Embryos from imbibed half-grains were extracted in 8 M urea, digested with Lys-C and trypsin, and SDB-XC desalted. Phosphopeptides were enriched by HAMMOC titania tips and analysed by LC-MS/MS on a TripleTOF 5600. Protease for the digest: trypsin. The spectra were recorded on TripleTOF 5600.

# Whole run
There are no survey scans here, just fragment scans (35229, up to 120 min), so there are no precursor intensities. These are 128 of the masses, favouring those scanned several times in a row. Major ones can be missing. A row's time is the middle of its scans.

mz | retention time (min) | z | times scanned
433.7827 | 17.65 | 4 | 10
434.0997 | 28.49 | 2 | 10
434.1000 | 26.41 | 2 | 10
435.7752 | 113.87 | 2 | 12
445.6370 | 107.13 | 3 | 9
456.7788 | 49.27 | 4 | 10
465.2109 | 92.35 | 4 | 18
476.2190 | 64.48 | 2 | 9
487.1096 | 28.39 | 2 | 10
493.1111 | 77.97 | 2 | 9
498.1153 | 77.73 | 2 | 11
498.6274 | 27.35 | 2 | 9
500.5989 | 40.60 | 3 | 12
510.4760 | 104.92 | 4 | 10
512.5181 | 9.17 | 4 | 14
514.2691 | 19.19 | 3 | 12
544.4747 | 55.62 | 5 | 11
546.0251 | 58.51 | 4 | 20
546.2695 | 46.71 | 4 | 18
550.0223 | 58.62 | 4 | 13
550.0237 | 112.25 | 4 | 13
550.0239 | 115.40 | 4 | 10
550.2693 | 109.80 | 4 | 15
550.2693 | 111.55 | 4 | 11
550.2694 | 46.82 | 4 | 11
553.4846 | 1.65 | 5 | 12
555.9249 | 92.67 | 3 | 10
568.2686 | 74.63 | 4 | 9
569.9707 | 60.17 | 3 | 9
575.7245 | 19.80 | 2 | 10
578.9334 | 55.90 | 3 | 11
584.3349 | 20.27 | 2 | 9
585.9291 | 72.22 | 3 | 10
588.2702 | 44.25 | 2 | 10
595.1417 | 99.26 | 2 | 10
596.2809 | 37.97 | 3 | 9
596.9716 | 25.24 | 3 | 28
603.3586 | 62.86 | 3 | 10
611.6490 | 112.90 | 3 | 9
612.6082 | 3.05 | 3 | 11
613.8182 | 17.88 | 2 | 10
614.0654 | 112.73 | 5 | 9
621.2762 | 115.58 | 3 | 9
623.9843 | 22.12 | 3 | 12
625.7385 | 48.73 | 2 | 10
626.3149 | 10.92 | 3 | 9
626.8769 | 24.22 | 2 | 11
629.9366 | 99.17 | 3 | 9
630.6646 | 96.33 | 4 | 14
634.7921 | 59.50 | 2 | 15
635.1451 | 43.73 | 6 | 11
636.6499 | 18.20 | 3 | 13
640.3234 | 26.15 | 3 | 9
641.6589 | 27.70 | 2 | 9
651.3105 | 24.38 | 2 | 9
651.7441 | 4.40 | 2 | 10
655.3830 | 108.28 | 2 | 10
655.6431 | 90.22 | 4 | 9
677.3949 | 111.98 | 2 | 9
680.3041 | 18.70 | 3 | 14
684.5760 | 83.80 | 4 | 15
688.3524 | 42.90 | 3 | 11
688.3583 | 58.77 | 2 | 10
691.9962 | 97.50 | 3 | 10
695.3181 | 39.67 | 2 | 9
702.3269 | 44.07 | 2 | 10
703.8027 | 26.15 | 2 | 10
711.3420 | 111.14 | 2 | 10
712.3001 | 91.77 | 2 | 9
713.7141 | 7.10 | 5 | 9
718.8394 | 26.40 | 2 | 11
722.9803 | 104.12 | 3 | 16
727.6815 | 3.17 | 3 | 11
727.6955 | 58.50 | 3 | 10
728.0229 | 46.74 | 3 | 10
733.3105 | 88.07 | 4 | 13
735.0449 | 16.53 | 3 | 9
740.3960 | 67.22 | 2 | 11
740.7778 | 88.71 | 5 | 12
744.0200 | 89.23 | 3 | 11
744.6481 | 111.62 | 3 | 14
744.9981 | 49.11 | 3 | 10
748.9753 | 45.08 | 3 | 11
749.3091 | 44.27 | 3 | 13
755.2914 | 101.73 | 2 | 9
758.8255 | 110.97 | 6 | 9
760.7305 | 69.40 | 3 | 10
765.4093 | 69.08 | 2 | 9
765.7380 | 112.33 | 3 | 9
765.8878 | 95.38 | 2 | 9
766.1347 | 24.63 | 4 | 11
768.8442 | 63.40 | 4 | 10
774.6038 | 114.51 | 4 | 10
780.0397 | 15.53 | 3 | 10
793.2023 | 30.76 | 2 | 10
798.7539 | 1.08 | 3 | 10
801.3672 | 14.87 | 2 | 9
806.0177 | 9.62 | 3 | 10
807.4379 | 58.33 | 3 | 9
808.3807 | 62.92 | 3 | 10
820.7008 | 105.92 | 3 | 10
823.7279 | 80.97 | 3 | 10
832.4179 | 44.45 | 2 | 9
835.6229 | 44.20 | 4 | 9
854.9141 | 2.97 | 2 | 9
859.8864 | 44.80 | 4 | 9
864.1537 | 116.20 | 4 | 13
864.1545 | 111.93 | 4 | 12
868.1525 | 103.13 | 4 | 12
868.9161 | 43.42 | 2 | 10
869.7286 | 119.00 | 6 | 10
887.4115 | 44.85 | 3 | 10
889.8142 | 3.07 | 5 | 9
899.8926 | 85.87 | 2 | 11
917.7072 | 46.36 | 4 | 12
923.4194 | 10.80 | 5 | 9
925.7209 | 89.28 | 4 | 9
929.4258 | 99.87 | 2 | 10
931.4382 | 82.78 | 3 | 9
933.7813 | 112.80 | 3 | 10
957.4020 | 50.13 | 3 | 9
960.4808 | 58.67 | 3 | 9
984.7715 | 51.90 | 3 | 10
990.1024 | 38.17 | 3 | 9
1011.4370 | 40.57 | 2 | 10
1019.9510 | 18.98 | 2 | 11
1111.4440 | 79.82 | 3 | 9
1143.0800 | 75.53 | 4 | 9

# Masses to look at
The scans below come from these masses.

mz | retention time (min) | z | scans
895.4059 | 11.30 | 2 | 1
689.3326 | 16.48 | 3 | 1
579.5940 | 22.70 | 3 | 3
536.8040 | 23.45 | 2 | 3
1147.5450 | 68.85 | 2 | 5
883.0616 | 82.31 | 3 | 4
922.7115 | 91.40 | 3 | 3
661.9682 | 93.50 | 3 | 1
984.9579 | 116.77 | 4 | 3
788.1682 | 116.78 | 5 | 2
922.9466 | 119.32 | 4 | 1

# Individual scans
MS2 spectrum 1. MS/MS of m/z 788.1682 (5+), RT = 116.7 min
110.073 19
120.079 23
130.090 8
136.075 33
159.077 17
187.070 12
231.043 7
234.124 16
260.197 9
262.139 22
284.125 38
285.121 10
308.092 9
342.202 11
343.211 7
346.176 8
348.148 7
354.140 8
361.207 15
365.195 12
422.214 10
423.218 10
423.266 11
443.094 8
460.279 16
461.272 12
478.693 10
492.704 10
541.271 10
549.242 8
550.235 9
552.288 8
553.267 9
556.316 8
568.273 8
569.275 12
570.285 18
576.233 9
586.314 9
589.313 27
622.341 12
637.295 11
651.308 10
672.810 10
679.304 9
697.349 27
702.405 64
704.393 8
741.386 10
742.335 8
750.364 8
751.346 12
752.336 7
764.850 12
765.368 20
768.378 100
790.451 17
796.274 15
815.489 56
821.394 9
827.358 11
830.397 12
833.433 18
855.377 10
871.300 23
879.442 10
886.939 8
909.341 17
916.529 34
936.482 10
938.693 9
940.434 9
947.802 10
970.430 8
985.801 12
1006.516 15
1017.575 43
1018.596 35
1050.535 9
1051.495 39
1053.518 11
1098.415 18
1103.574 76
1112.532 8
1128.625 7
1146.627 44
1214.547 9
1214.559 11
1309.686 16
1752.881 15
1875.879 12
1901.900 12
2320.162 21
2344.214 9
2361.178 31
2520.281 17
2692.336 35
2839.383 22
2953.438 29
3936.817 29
Best hit: DAYC[Glutathione]LLNFGDSITTDHISPAGSIHPESPAAQYLK
ID confidence: about even, 40%
Close rivals: none
Peak assignments:
110.073  Imm-H
120.079  Imm-F
136.075  Imm-Y
159.077  a_2
187.070  b_2
260.197  y_2
354.140  int(TDH)
423.266  y_3
552.288  y_10 2+
790.451  y_7
833.433  y_16 2+
871.300  b_5
1006.516  y_9
1050.535  y_20-H2O 2+
1098.415  b_7
1103.574  y_10
1752.881  y_17
1875.879  y_32 2+
2320.162  y_22
2520.281  y_24
2692.336  y_26
2839.383  y_27
2953.438  y_28
3936.817  p

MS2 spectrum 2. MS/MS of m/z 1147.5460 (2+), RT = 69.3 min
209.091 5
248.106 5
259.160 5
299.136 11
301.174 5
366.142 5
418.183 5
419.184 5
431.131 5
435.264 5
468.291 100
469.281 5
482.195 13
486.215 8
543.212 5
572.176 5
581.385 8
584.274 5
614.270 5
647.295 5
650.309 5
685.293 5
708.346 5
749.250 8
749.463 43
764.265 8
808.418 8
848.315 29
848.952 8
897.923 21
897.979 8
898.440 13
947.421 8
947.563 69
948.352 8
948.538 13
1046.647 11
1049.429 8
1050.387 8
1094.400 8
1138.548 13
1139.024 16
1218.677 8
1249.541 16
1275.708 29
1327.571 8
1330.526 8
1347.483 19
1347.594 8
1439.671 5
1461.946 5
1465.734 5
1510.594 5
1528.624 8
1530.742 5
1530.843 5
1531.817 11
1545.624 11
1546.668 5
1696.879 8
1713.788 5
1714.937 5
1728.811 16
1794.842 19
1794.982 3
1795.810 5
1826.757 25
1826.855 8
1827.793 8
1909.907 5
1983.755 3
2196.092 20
Best hit: [Acetyl]-AANSNPS[Phospho]PSAGGDVPTPALPPVR
ID confidence: about even, 55%
Close rivals: [Acetyl]-AANS[Phospho]NPSPSAGGDVPTPALPPVR (about even, 40%)
The site of the modification is ambiguous.
Peak assignments for the first candidate:
299.136  b_3
468.291  y_4
482.195  b_5-H2O
581.385  y_5
749.463  y_7
764.265  b_7
848.952  y_18-H3PO4 2+
947.563  y_9
948.352  b_9
1046.647  y_10
1138.548  p-H2O 2+
1139.024  p-NH3 2+
1218.677  y_12
1249.541  b_14-H3PO4
1275.708  y_13
1528.624  b_16-NH3
1530.843  y_16
1545.624  b_16
1696.879  y_18-H3PO4
1728.811  b_19-H3PO4

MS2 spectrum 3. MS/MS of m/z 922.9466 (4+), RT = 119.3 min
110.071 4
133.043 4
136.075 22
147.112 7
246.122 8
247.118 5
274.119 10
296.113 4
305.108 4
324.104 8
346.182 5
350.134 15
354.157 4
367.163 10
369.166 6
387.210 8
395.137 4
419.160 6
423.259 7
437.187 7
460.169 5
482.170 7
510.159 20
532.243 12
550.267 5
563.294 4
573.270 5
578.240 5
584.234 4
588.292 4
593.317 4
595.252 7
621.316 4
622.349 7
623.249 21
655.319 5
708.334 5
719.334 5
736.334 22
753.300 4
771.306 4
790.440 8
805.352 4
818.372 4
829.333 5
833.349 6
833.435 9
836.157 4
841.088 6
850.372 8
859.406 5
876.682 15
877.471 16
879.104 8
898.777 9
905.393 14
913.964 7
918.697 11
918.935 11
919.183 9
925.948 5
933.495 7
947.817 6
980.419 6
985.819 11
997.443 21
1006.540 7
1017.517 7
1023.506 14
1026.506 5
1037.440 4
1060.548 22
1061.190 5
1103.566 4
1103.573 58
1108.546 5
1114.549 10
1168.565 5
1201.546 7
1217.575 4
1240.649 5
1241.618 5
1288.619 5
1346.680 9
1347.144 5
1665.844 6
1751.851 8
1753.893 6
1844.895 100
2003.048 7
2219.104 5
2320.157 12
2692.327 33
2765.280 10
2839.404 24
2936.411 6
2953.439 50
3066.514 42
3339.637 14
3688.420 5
Best hit: DAYC[Carbamidomethyl]LLNFGDSITTDHISPAGSIHPESPAAQYLK
ID confidence: almost certain, 99%
Close rivals: none
Peak assignments:
110.071  Imm-H
133.043  Imm-C(cam)
136.075  Imm-Y
147.112  y_1
324.104  int(YC[Carbamidomethyl])
350.134  b_3
387.210  y_7-NH3 2+
395.137  int(AYC[Carbamidomethyl])
423.259  y_3
437.187  int(YC[Carbamidomethyl]L)
482.170  a_4
510.159  b_4
550.267  int(YC[Carbamidomethyl]LL)
563.294  int(PAGSIH)
595.252  a_5
622.349  y_5
623.249  b_5
708.334  a_6
736.334  b_6
790.440  y_7
833.349  b_7-NH3
833.435  y_16 2+
850.372  b_7
877.471  y_8
879.104  y_25 3+
918.697  p-NH3 4+
933.495  y_18 2+
980.419  b_8-NH3
997.443  b_8
1037.440  b_9-NH3
1060.548  y_30 3+
1103.573  y_10
1240.649  y_11
1346.680  y_26 2+
1665.844  y_16
1751.851  y_32 2+
2003.048  y_19
2219.104  y_21
2320.157  y_22
2692.327  y_26
2839.404  y_27
2936.411  y_28-NH3
2953.439  y_28
3066.514  y_29
3339.637  y_31

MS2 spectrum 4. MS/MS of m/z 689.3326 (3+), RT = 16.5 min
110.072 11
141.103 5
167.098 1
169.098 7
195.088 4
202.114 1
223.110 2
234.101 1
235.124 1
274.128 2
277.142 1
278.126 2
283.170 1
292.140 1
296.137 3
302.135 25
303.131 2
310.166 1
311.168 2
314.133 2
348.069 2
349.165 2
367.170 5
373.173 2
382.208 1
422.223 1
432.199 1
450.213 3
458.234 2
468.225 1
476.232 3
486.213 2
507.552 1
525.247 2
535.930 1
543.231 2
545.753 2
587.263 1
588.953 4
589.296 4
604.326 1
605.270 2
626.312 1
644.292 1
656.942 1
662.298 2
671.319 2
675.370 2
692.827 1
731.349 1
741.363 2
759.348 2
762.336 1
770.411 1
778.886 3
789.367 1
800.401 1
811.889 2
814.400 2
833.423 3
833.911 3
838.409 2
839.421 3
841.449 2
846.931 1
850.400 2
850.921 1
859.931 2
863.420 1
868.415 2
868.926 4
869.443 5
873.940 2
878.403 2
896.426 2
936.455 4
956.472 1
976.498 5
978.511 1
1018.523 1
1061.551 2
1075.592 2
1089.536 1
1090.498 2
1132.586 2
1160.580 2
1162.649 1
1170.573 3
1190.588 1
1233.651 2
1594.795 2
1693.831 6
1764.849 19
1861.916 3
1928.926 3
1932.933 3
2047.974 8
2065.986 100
Best hit: HGTAHTGPHGHHRPAAAAPAD
ID confidence: almost certain, 99%
Close rivals: none
Peak assignments:
110.072  Imm-H
195.088  b_2
278.126  b_3-H2O
292.140  int(GPH)
296.137  b_3
302.135  y_3
349.165  b_4-H2O
367.170  b_4
373.173  y_4
382.208  int(PAAAA)
486.213  b_5-H2O
545.753  b_11 2+
587.263  b_6-H2O
605.270  b_6
644.292  b_7-H2O
662.298  b_7
731.349  y_15 2+
759.348  b_8
811.889  b_16 2+
838.409  b_17-H2O 2+
839.421  y_9
850.400  y_17 2+
868.415  a_9
873.940  b_18-H2O 2+
878.403  b_9-H2O
896.426  b_9
936.455  y_19 2+
976.498  y_10
1090.498  b_11
1170.573  y_12
1693.831  b_17
1764.849  b_18
1861.916  b_19
1928.926  y_20
1932.933  b_20
2065.986  p

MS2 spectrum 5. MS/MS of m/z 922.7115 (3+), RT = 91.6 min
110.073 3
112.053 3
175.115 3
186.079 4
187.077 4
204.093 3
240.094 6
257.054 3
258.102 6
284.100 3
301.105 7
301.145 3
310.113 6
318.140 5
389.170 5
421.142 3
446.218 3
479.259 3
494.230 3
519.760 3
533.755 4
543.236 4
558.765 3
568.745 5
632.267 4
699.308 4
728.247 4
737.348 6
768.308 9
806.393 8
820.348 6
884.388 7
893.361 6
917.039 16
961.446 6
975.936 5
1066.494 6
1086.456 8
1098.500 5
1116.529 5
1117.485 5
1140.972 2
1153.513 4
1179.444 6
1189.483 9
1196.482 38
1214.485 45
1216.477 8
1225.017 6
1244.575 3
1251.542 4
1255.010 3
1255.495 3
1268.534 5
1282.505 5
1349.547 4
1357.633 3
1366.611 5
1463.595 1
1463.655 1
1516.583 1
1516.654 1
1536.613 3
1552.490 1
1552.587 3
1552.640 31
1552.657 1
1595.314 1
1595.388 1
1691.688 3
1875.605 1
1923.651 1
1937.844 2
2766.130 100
Best hit: EQSYSRS[Phospho]PAQPPQREES[Phospho]PYANNA
ID confidence: more likely than not, 65%
Close rivals: EQS[Phospho]YSRSPAQPPQREES[Phospho]PYANNA (less likely, 15%); EQSYS[Phospho]RSPAQPPQREES[Phospho]PYANNA (less likely, 5%)
The site of the modification is ambiguous.
Peak assignments for the first candidate:
240.094  b_2-H2O
318.140  y_3
558.765  b_10-H3PO4 2+
632.267  y_6-NH3
768.308  y_13-NH3 2+
820.348  b_7-H3PO4
917.039  p-NH3 3+
975.936  b_16 2+
1086.456  y_18 2+
1116.529  b_10-H3PO4
1189.483  b_19 2+
1196.482  b_10-H2O
1214.485  b_10
1216.477  b_20-NH3 2+
1225.017  b_20 2+
1255.010  y_21 2+
1357.633  y_12-H3PO4
1552.640  y_13
2766.130  p

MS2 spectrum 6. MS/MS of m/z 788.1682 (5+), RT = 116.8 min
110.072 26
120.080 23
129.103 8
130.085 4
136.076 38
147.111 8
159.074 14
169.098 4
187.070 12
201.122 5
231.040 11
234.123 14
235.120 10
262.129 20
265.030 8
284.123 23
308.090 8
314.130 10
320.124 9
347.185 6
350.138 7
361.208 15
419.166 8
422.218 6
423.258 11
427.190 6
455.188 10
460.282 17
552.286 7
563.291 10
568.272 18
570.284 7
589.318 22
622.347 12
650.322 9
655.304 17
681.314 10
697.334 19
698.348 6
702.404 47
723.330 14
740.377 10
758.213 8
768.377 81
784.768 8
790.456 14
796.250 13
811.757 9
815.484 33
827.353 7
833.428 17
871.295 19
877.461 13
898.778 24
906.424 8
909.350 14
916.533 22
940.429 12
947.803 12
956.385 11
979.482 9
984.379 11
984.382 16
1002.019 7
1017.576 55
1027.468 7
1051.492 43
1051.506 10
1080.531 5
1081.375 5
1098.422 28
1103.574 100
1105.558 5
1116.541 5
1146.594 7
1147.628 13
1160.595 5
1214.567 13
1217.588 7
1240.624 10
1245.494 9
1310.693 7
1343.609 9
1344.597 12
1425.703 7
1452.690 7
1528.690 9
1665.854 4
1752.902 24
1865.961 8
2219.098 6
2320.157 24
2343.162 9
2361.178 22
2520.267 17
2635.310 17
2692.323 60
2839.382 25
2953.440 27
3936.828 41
Compared with scan 3, this peptide measures about 248.05 Da heavier. The peaks in common include that scan's y_11, y_16, y_16 2+, y_21, y_22, y_26, y_27 and y_28. Moved by the same mass: that scan's b_4 to 758.213, b_5 to 871.295, b_6 to 984.379, b_7 to 1098.422, b_8 to 1245.494.
Best hit: DAYC[Glutathione]LLNFGDSITTDHISPAGSIHPESPAAQYLK
ID confidence: highly likely, 90%
Close rivals: none
Peak assignments:
110.072  Imm-H
120.080  Imm-F
129.103  y_1-H2O
130.085  y_1-NH3
136.076  Imm-Y
147.111  y_1
159.074  a_2
169.098  int(PA)
187.070  b_2
201.122  int(SI)
235.120  int(HP)
320.124  int(FGD)
350.138  b_3
423.258  y_3
455.188  int(TTDH)
552.286  y_10 2+
563.291  int(PAGSIH)
622.347  y_5
740.377  y_21 3+
758.213  b_4
784.768  p-NH3 5+
790.456  y_7
811.757  y_23 3+
833.428  y_16 2+
871.295  b_5
877.461  y_8
956.385  a_6
984.379  b_6
1002.019  y_19 2+
1098.422  b_7
1103.574  y_10
1160.595  y_22 2+
1240.624  y_11
1245.494  b_8
1665.854  y_16
1752.902  y_17
1865.961  y_18
2219.098  y_21
2320.157  y_22
2520.267  y_24
2635.310  y_25
2692.323  y_26
2839.382  y_27
2953.440  y_28

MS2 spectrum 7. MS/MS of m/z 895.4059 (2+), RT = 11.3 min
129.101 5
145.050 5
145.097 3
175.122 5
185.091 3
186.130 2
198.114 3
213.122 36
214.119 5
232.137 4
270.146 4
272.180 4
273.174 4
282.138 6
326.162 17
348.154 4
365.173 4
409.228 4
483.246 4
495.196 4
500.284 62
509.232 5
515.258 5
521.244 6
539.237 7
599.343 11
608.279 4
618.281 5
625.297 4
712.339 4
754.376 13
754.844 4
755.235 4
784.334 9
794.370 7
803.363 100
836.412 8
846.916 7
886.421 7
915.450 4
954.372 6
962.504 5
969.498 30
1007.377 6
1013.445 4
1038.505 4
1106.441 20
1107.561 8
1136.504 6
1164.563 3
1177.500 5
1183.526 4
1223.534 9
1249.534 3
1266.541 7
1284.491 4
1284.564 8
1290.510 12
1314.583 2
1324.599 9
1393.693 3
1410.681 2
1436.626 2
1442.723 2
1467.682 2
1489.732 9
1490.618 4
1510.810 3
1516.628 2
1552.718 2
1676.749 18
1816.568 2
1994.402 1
Best hit: [Acetyl]-AAPPSTSS[Phospho]PSGEVPVER
ID confidence: almost certain, 99%
Close rivals: none
Peak assignments:
175.122  y_1
185.091  b_2
500.284  y_4
599.343  y_5
754.376  y_15-H3PO4 2+
754.844  y_14 2+
794.370  y_15-H2O 2+
803.363  y_15 2+
969.498  y_9
1038.505  y_10-H3PO4
1136.504  y_10
1223.534  y_11
1290.510  b_13
1324.599  y_12
1410.681  y_14-H3PO4
1676.749  y_16

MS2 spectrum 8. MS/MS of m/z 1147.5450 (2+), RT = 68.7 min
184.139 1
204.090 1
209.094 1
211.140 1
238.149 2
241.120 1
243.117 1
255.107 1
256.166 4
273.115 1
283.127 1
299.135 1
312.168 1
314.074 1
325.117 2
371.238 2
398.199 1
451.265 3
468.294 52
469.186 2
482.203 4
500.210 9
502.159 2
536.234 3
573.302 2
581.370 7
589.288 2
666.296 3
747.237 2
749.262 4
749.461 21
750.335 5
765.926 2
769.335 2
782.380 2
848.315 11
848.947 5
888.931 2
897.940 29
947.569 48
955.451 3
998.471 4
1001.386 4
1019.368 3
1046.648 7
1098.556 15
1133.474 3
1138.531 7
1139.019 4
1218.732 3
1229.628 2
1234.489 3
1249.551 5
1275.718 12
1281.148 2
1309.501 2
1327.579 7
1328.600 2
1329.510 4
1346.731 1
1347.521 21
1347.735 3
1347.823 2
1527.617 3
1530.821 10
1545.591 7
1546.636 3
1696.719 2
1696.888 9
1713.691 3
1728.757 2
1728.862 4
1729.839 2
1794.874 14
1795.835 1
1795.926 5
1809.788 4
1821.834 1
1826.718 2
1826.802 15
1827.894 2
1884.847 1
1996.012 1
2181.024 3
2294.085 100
Best hit: [Acetyl]-AANSNPS[Phospho]PSAGGDVPTPALPPVR
ID confidence: almost certain, 99%
Close rivals: none
Peak assignments:
299.135  b_3
371.238  y_3
451.265  y_4-NH3
468.294  y_4
482.203  b_5-H2O
500.210  b_5
581.370  y_5
666.296  b_7-H3PO4
747.237  b_7-NH3
749.461  y_7
765.926  y_16 2+
848.947  y_18-H3PO4 2+
888.931  y_18-H2O 2+
897.940  y_18 2+
947.569  y_9
998.471  y_20 2+
1001.386  b_10-H2O
1019.368  b_10
1046.648  y_10
1098.556  p-H3PO4 2+
1138.531  p-H2O 2+
1139.019  p-NH3 2+
1249.551  b_14-H3PO4
1275.718  y_13
1329.510  b_14-H2O
1346.731  y_14
1347.521  b_14
1527.617  b_16-H2O
1530.821  y_16
1545.591  b_16
1696.719  b_18-NH3
1696.888  y_18-H3PO4
1713.691  b_18
1794.874  y_18
1809.788  b_19-NH3
1826.802  b_19
2181.024  y_22
2294.085  p

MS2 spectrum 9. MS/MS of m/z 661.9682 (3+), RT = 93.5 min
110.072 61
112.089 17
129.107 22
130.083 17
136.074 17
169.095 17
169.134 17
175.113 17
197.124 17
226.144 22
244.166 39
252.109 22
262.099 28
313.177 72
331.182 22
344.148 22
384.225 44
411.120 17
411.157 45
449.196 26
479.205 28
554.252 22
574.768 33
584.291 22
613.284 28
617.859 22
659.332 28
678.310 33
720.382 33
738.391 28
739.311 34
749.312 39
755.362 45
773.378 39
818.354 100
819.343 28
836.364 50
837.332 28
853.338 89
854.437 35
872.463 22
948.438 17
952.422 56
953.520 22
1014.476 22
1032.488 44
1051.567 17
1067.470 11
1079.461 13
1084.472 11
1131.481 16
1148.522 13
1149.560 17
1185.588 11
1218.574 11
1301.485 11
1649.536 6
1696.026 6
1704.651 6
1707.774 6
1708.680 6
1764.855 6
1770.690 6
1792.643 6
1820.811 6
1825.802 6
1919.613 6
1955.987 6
Best hit: SRS[Phospho]PVAASPVVNGEAAS[Phospho]PK
ID confidence: less likely, 35%
Close rivals: S[Phospho]RSPVAASPVVNGEAAS[Phospho]PK (less likely, 35%); SRSPVAAS[Phospho]PVVNGEAAS[Phospho]PK (less likely, 25%)
The site of the modification is ambiguous.
Peak assignments for the first candidate:
244.166  y_2
384.225  y_4-H3PO4
411.157  y_3
574.768  y_11 2+
678.310  b_6
738.391  b_8-H3PO4
739.311  y_7
755.362  y_8-H3PO4
818.354  b_8-H2O
819.343  b_8-NH3
836.364  b_8
853.338  y_8
854.437  y_9-H3PO4
952.422  y_9
953.520  y_10-H3PO4
1014.476  b_10-H2O
1032.488  b_10
1148.522  y_11

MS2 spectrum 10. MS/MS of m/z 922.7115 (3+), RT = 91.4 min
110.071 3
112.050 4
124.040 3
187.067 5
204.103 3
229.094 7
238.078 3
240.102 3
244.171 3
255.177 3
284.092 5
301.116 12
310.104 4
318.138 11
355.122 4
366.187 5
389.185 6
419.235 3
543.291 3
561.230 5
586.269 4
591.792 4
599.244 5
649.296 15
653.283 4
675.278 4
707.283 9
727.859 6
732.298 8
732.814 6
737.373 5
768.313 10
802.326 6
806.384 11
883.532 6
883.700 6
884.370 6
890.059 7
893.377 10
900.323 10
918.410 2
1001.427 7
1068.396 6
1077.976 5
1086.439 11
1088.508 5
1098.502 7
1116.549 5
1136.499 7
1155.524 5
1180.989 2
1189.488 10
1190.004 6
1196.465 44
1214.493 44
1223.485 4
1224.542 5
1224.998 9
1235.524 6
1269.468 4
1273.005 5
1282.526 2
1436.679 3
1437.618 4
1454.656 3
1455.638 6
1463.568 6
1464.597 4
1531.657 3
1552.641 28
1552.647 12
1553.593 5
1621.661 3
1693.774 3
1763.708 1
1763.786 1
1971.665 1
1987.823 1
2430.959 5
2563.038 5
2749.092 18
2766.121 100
Best hit: EQSY[Phospho]SRSPAQPPQREES[Phospho]PYANNA
ID confidence: more likely than not, 65%
Close rivals: EQS[Phospho]YSRSPAQPPQREES[Phospho]PYANNA (less likely, 15%); EQSYSRS[Phospho]PAQPPQREES[Phospho]PYANNA (less likely, 5%)
The site of the modification is ambiguous.
Peak assignments for the first candidate:
240.102  b_2-H2O
301.116  y_3-NH3
318.138  y_3
389.185  y_4
599.244  b_10-NH3 2+
649.296  y_6
768.313  y_13-NH3 2+
890.059  p-H3PO4 3+
900.323  b_7-H2O
1068.396  b_9-H2O
1086.439  b_9
1189.488  b_19 2+
1196.465  b_10-H2O
1214.493  b_10
1224.998  b_20 2+
1273.005  b_21-H2O 2+
1454.656  y_13-H3PO4
1552.641  y_13
2430.959  b_20-H2O
2563.038  b_21
2766.121  p

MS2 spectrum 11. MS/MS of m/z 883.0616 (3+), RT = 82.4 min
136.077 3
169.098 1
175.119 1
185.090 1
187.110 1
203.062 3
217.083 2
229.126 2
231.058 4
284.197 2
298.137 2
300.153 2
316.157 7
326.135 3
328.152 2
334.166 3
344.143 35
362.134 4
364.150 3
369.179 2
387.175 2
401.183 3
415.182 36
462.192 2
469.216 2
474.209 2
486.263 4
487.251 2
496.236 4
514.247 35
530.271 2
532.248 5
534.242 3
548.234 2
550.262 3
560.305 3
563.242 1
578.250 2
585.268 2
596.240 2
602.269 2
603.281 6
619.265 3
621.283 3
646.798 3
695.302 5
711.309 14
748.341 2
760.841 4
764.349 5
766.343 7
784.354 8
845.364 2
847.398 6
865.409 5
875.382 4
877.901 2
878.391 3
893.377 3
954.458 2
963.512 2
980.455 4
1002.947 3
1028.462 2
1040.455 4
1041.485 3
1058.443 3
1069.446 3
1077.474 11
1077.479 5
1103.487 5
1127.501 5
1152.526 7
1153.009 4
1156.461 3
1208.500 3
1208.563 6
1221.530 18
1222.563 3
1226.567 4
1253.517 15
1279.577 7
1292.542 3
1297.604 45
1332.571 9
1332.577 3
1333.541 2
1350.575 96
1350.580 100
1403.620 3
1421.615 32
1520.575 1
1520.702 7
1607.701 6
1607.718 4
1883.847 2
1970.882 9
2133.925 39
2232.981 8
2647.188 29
Best hit: DDLAVYSEFSVAPPSTC[Glutathione]TNVAR
ID confidence: highly likely, 85%
Close rivals: none
Peak assignments:
136.077  Imm-Y
169.098  int(AP)
175.119  y_1
185.090  int(PS)
187.110  int(SV)
217.083  int(SE)
229.126  y_2-NH3
231.058  b_2
284.197  int(LAV)
300.153  int(DLA)
326.135  b_3-H2O
344.143  b_3
364.150  int(SEF)
415.182  b_4
496.236  b_5-H2O
514.247  b_5
560.305  y_5
711.309  y_11 2+
760.841  y_12 2+
764.349  b_7
875.382  b_8-H2O
877.901  y_14 2+
893.377  b_8
1040.455  b_9
1058.443  y_17-H2O 2+
1069.446  y_7
1127.501  b_10
1152.526  y_19 2+
1156.461  y_8
1208.563  b_11-H2O
1226.567  b_11
1253.517  y_9
1279.577  b_12-H2O
1297.604  b_12
1332.571  y_10-H2O
1333.541  y_10-NH3
1350.580  y_10
1403.620  y_11-H2O
1421.615  y_11
1520.702  y_12
1607.718  y_13
1883.847  y_15
1970.882  y_16
2133.925  y_17
2232.981  y_18

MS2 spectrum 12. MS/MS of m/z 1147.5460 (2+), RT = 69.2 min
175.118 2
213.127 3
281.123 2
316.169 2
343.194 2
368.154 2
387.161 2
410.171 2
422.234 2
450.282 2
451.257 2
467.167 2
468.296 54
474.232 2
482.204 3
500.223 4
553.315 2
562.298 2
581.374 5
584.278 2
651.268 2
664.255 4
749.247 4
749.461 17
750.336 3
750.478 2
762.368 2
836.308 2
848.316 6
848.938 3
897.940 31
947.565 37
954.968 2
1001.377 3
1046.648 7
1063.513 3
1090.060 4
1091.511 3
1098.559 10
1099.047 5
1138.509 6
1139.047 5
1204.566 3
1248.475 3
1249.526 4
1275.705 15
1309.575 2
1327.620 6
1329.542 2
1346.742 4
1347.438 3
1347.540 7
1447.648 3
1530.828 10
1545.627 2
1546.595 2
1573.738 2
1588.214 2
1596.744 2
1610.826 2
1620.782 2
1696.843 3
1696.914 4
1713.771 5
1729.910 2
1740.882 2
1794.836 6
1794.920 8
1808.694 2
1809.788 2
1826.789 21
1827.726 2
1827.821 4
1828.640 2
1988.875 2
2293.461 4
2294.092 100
Same precursor as scan 8. Recurring here: scan 8's y_5, y_7, y_9, y_10, y_13, y_14, y_16 and y_18 2+.
Best hit: [Acetyl]-AANSNPS[Phospho]PSAGGDVPTPALPPVR
ID confidence: almost certain, 98%
Close rivals: none
Peak assignments:
175.118  y_1
281.123  b_3-H2O
368.154  b_4-H2O
387.161  int(ANSN)
450.282  y_4-H2O
468.296  y_4
482.204  b_5-H2O
581.374  y_5
749.461  y_7
848.938  y_18-H3PO4 2+
897.940  y_18 2+
947.565  y_9
954.968  y_19 2+
1001.377  b_10-H2O
1046.648  y_10
1098.559  p-H3PO4 2+
1139.047  p-NH3 2+
1248.475  b_13
1249.526  b_14-H3PO4
1275.705  y_13
1346.742  y_14
1347.540  b_14
1447.648  b_16-H3PO4
1530.828  y_16
1545.627  b_16
1696.914  y_18-H3PO4
1809.788  b_19-NH3
1826.789  b_19
2294.092  p

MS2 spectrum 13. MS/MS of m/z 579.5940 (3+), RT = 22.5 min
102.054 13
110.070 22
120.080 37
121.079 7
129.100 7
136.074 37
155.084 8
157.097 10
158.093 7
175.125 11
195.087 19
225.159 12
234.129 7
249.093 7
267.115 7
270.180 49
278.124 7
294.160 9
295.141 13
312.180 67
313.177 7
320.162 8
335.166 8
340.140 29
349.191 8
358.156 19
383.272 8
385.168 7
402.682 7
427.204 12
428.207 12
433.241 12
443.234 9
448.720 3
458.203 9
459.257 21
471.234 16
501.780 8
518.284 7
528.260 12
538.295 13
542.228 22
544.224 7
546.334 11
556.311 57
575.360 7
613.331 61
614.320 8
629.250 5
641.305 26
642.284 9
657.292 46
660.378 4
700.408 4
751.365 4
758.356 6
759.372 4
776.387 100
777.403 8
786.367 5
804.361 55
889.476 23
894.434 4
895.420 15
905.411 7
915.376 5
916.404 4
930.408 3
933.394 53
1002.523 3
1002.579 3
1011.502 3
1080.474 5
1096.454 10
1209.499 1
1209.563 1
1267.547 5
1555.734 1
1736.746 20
Best hit: HGYIGEFEYVDDHR
ID confidence: almost certain, 99%
Close rivals: none
Peak assignments:
102.054  Imm-E
110.070  Imm-H
120.080  Imm-F
136.074  Imm-Y
158.093  y_1-NH3
195.087  b_2
312.180  y_2
340.140  b_3-H2O
358.156  b_3
402.682  b_7 2+
427.204  y_3
458.203  b_8-H2O 2+
471.234  b_4
528.260  b_5
542.228  y_4
641.305  y_5
657.292  b_6
786.367  b_7-H2O
804.361  b_7
905.411  a_8
933.394  b_8
1080.474  y_8
1096.454  b_9
1209.499  y_9

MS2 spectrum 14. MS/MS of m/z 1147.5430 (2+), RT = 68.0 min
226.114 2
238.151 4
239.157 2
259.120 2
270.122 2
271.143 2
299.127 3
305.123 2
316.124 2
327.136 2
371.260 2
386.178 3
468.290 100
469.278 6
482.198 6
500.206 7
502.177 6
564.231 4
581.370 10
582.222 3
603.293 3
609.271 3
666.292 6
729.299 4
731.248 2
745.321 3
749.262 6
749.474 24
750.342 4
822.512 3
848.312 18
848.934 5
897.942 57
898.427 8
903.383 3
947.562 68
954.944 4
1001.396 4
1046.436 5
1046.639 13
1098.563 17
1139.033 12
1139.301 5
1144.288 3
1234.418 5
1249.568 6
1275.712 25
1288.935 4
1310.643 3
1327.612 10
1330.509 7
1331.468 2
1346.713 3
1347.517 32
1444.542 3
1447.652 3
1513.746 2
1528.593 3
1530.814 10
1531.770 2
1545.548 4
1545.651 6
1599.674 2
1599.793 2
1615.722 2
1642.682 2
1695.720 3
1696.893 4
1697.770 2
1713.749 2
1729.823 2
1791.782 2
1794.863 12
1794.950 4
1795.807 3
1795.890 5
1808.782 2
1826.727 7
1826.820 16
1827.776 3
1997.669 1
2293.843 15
Same precursor as scan 8. Shared peaks include scan 8's y_5, y_7, y_9, y_10, y_13, y_16, y_18 and y_18 2+.
Best hit: [Acetyl]-AANSNPS[Phospho]PSAGGDVPTPALPPVR
ID confidence: highly likely, 85%
Close rivals: none
Peak assignments:
271.143  a_3
316.124  int(NSN)
468.290  y_4
482.198  b_5-H2O
500.206  b_5
581.370  y_5
666.292  b_7-H3PO4
749.474  y_7
897.942  y_18 2+
947.562  y_9
1046.639  y_10
1098.563  p-H3PO4 2+
1139.033  p-NH3 2+
1249.568  b_14-H3PO4
1275.712  y_13
1330.509  b_14-NH3
1347.517  b_14
1447.652  b_16-H3PO4
1528.593  b_16-NH3
1530.814  y_16
1545.651  b_16
1615.722  b_18-H3PO4
1642.682  b_17
1695.720  b_18-H2O
1696.893  y_18-H3PO4
1794.863  y_18
1808.782  b_19-H2O
1826.820  b_19

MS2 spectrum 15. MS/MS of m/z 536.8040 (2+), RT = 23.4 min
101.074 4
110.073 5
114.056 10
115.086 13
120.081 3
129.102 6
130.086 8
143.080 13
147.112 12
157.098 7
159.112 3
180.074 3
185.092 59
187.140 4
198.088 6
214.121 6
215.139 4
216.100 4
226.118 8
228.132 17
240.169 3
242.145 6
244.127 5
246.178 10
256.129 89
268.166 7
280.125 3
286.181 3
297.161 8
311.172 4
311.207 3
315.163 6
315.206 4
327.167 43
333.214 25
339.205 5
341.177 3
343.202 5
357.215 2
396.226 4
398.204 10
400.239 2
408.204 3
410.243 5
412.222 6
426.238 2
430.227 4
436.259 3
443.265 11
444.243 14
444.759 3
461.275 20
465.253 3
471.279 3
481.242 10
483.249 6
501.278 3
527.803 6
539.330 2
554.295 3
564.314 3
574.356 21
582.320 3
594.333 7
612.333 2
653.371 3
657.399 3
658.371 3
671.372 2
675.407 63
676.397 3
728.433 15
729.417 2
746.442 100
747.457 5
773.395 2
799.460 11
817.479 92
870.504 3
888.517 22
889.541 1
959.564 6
Best hit: [Acetyl]-AAAAATIQSVK
ID confidence: almost certain, 99%
Close rivals: none
Peak assignments:
114.056  b_1
115.086  int(AA-CO)
129.102  y_1-H2O
130.086  y_1-NH3
143.080  int(AA)
147.112  y_1
157.098  a_2
185.092  b_2
198.088  int(QS-H2O)
214.121  int(AAA)
215.139  int(TI)
216.100  int(QS)
228.132  a_3
246.178  y_2
256.129  b_3
315.206  y_3-H2O
327.167  b_4
333.214  y_3
357.215  int(AATI)
398.204  b_5
400.239  y_8-H2O 2+
430.227  int(TIQS)
443.265  y_4-H2O
444.243  y_4-NH3
444.759  y_9 2+
461.275  y_4
471.279  y_10-H2O 2+
481.242  b_6-H2O
527.803  p-H2O 2+
574.356  y_5
612.333  b_7
657.399  y_6-H2O
658.371  y_6-NH3
675.407  y_6
728.433  y_7-H2O
729.417  y_7-NH3
746.442  y_7
799.460  y_8-H2O
817.479  y_8
870.504  y_9-H2O
888.517  y_9
959.564  y_10

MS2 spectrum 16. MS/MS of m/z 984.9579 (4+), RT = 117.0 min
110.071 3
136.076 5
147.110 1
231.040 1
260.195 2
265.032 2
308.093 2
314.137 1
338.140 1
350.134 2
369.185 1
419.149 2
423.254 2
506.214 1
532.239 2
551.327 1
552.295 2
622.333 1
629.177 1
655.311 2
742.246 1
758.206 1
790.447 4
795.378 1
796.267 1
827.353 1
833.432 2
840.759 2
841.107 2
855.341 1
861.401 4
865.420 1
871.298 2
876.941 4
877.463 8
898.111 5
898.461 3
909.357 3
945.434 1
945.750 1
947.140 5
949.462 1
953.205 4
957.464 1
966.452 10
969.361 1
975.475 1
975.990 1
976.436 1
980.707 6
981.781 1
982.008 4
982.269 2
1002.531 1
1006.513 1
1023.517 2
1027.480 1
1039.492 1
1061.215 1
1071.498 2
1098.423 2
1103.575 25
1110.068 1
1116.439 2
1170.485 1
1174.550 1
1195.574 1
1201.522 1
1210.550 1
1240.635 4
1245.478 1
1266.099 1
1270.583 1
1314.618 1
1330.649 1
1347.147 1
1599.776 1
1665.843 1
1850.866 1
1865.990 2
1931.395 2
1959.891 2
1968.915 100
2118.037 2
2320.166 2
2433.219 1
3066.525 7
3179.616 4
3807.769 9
The same neutral mass as scan 6, in a different charge state and at about the same time. The peaks in common include scan 6's y_8, y_10, y_10 2+, y_11, y_16, y_16 2+, y_18 and y_22.
Best hit: DAYC[Glutathione]LLNFGDSITTDHISPAGSIHPESPAAQYLK
ID confidence: highly likely, 90%
Close rivals: none
Peak assignments:
110.071  Imm-H
136.076  Imm-Y
147.110  y_1
260.195  y_2
314.137  int(PES)
350.134  b_3
423.254  y_3
551.327  y_4
552.295  y_10 2+
758.206  b_4
790.447  y_7
833.432  y_16 2+
840.759  y_24 3+
871.298  b_5
876.941  y_17 2+
877.463  y_8
898.111  y_26 3+
945.434  b_24 3+
947.140  y_27 3+
980.707  p-NH3 4+
1006.513  y_9
1098.423  b_7
1103.575  y_10
1110.068  y_21 2+
1240.635  y_11
1245.478  b_8
1665.843  y_16
1865.990  y_18
1968.915  p 2+
2118.037  y_20
2320.166  y_22
2433.219  y_23
3066.525  y_29
3179.616  y_30

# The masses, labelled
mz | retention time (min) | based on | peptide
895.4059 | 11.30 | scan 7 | [Acetyl]-AAPPSTSS[Phospho]PSGEVPVER
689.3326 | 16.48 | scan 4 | HGTAHTGPHGHHRPAAAAPAD
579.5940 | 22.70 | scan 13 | HGYIGEFEYVDDHR
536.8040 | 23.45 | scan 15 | [Acetyl]-AAAAATIQSVK
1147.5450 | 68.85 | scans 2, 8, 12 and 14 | [Acetyl]-AANSNPS[Phospho]PSAGGDVPTPALPPVR
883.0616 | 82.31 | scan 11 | DDLAVYSEFSVAPPSTC[Glutathione]TNVAR
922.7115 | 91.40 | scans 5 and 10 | EQSYSRS[Phospho]PAQPPQREES[Phospho]PYANNA (site uncertain)
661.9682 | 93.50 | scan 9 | SRS[Phospho]PVAASPVVNGEAAS[Phospho]PK (site uncertain)
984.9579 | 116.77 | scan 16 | DAYC[Glutathione]LLNFGDSITTDHISPAGSIHPESPAAQYLK
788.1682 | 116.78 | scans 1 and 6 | DAYC[Glutathione]LLNFGDSITTDHISPAGSIHPESPAAQYLK
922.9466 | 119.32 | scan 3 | DAYC[Carbamidomethyl]LLNFGDSITTDHISPAGSIHPESPAAQYLK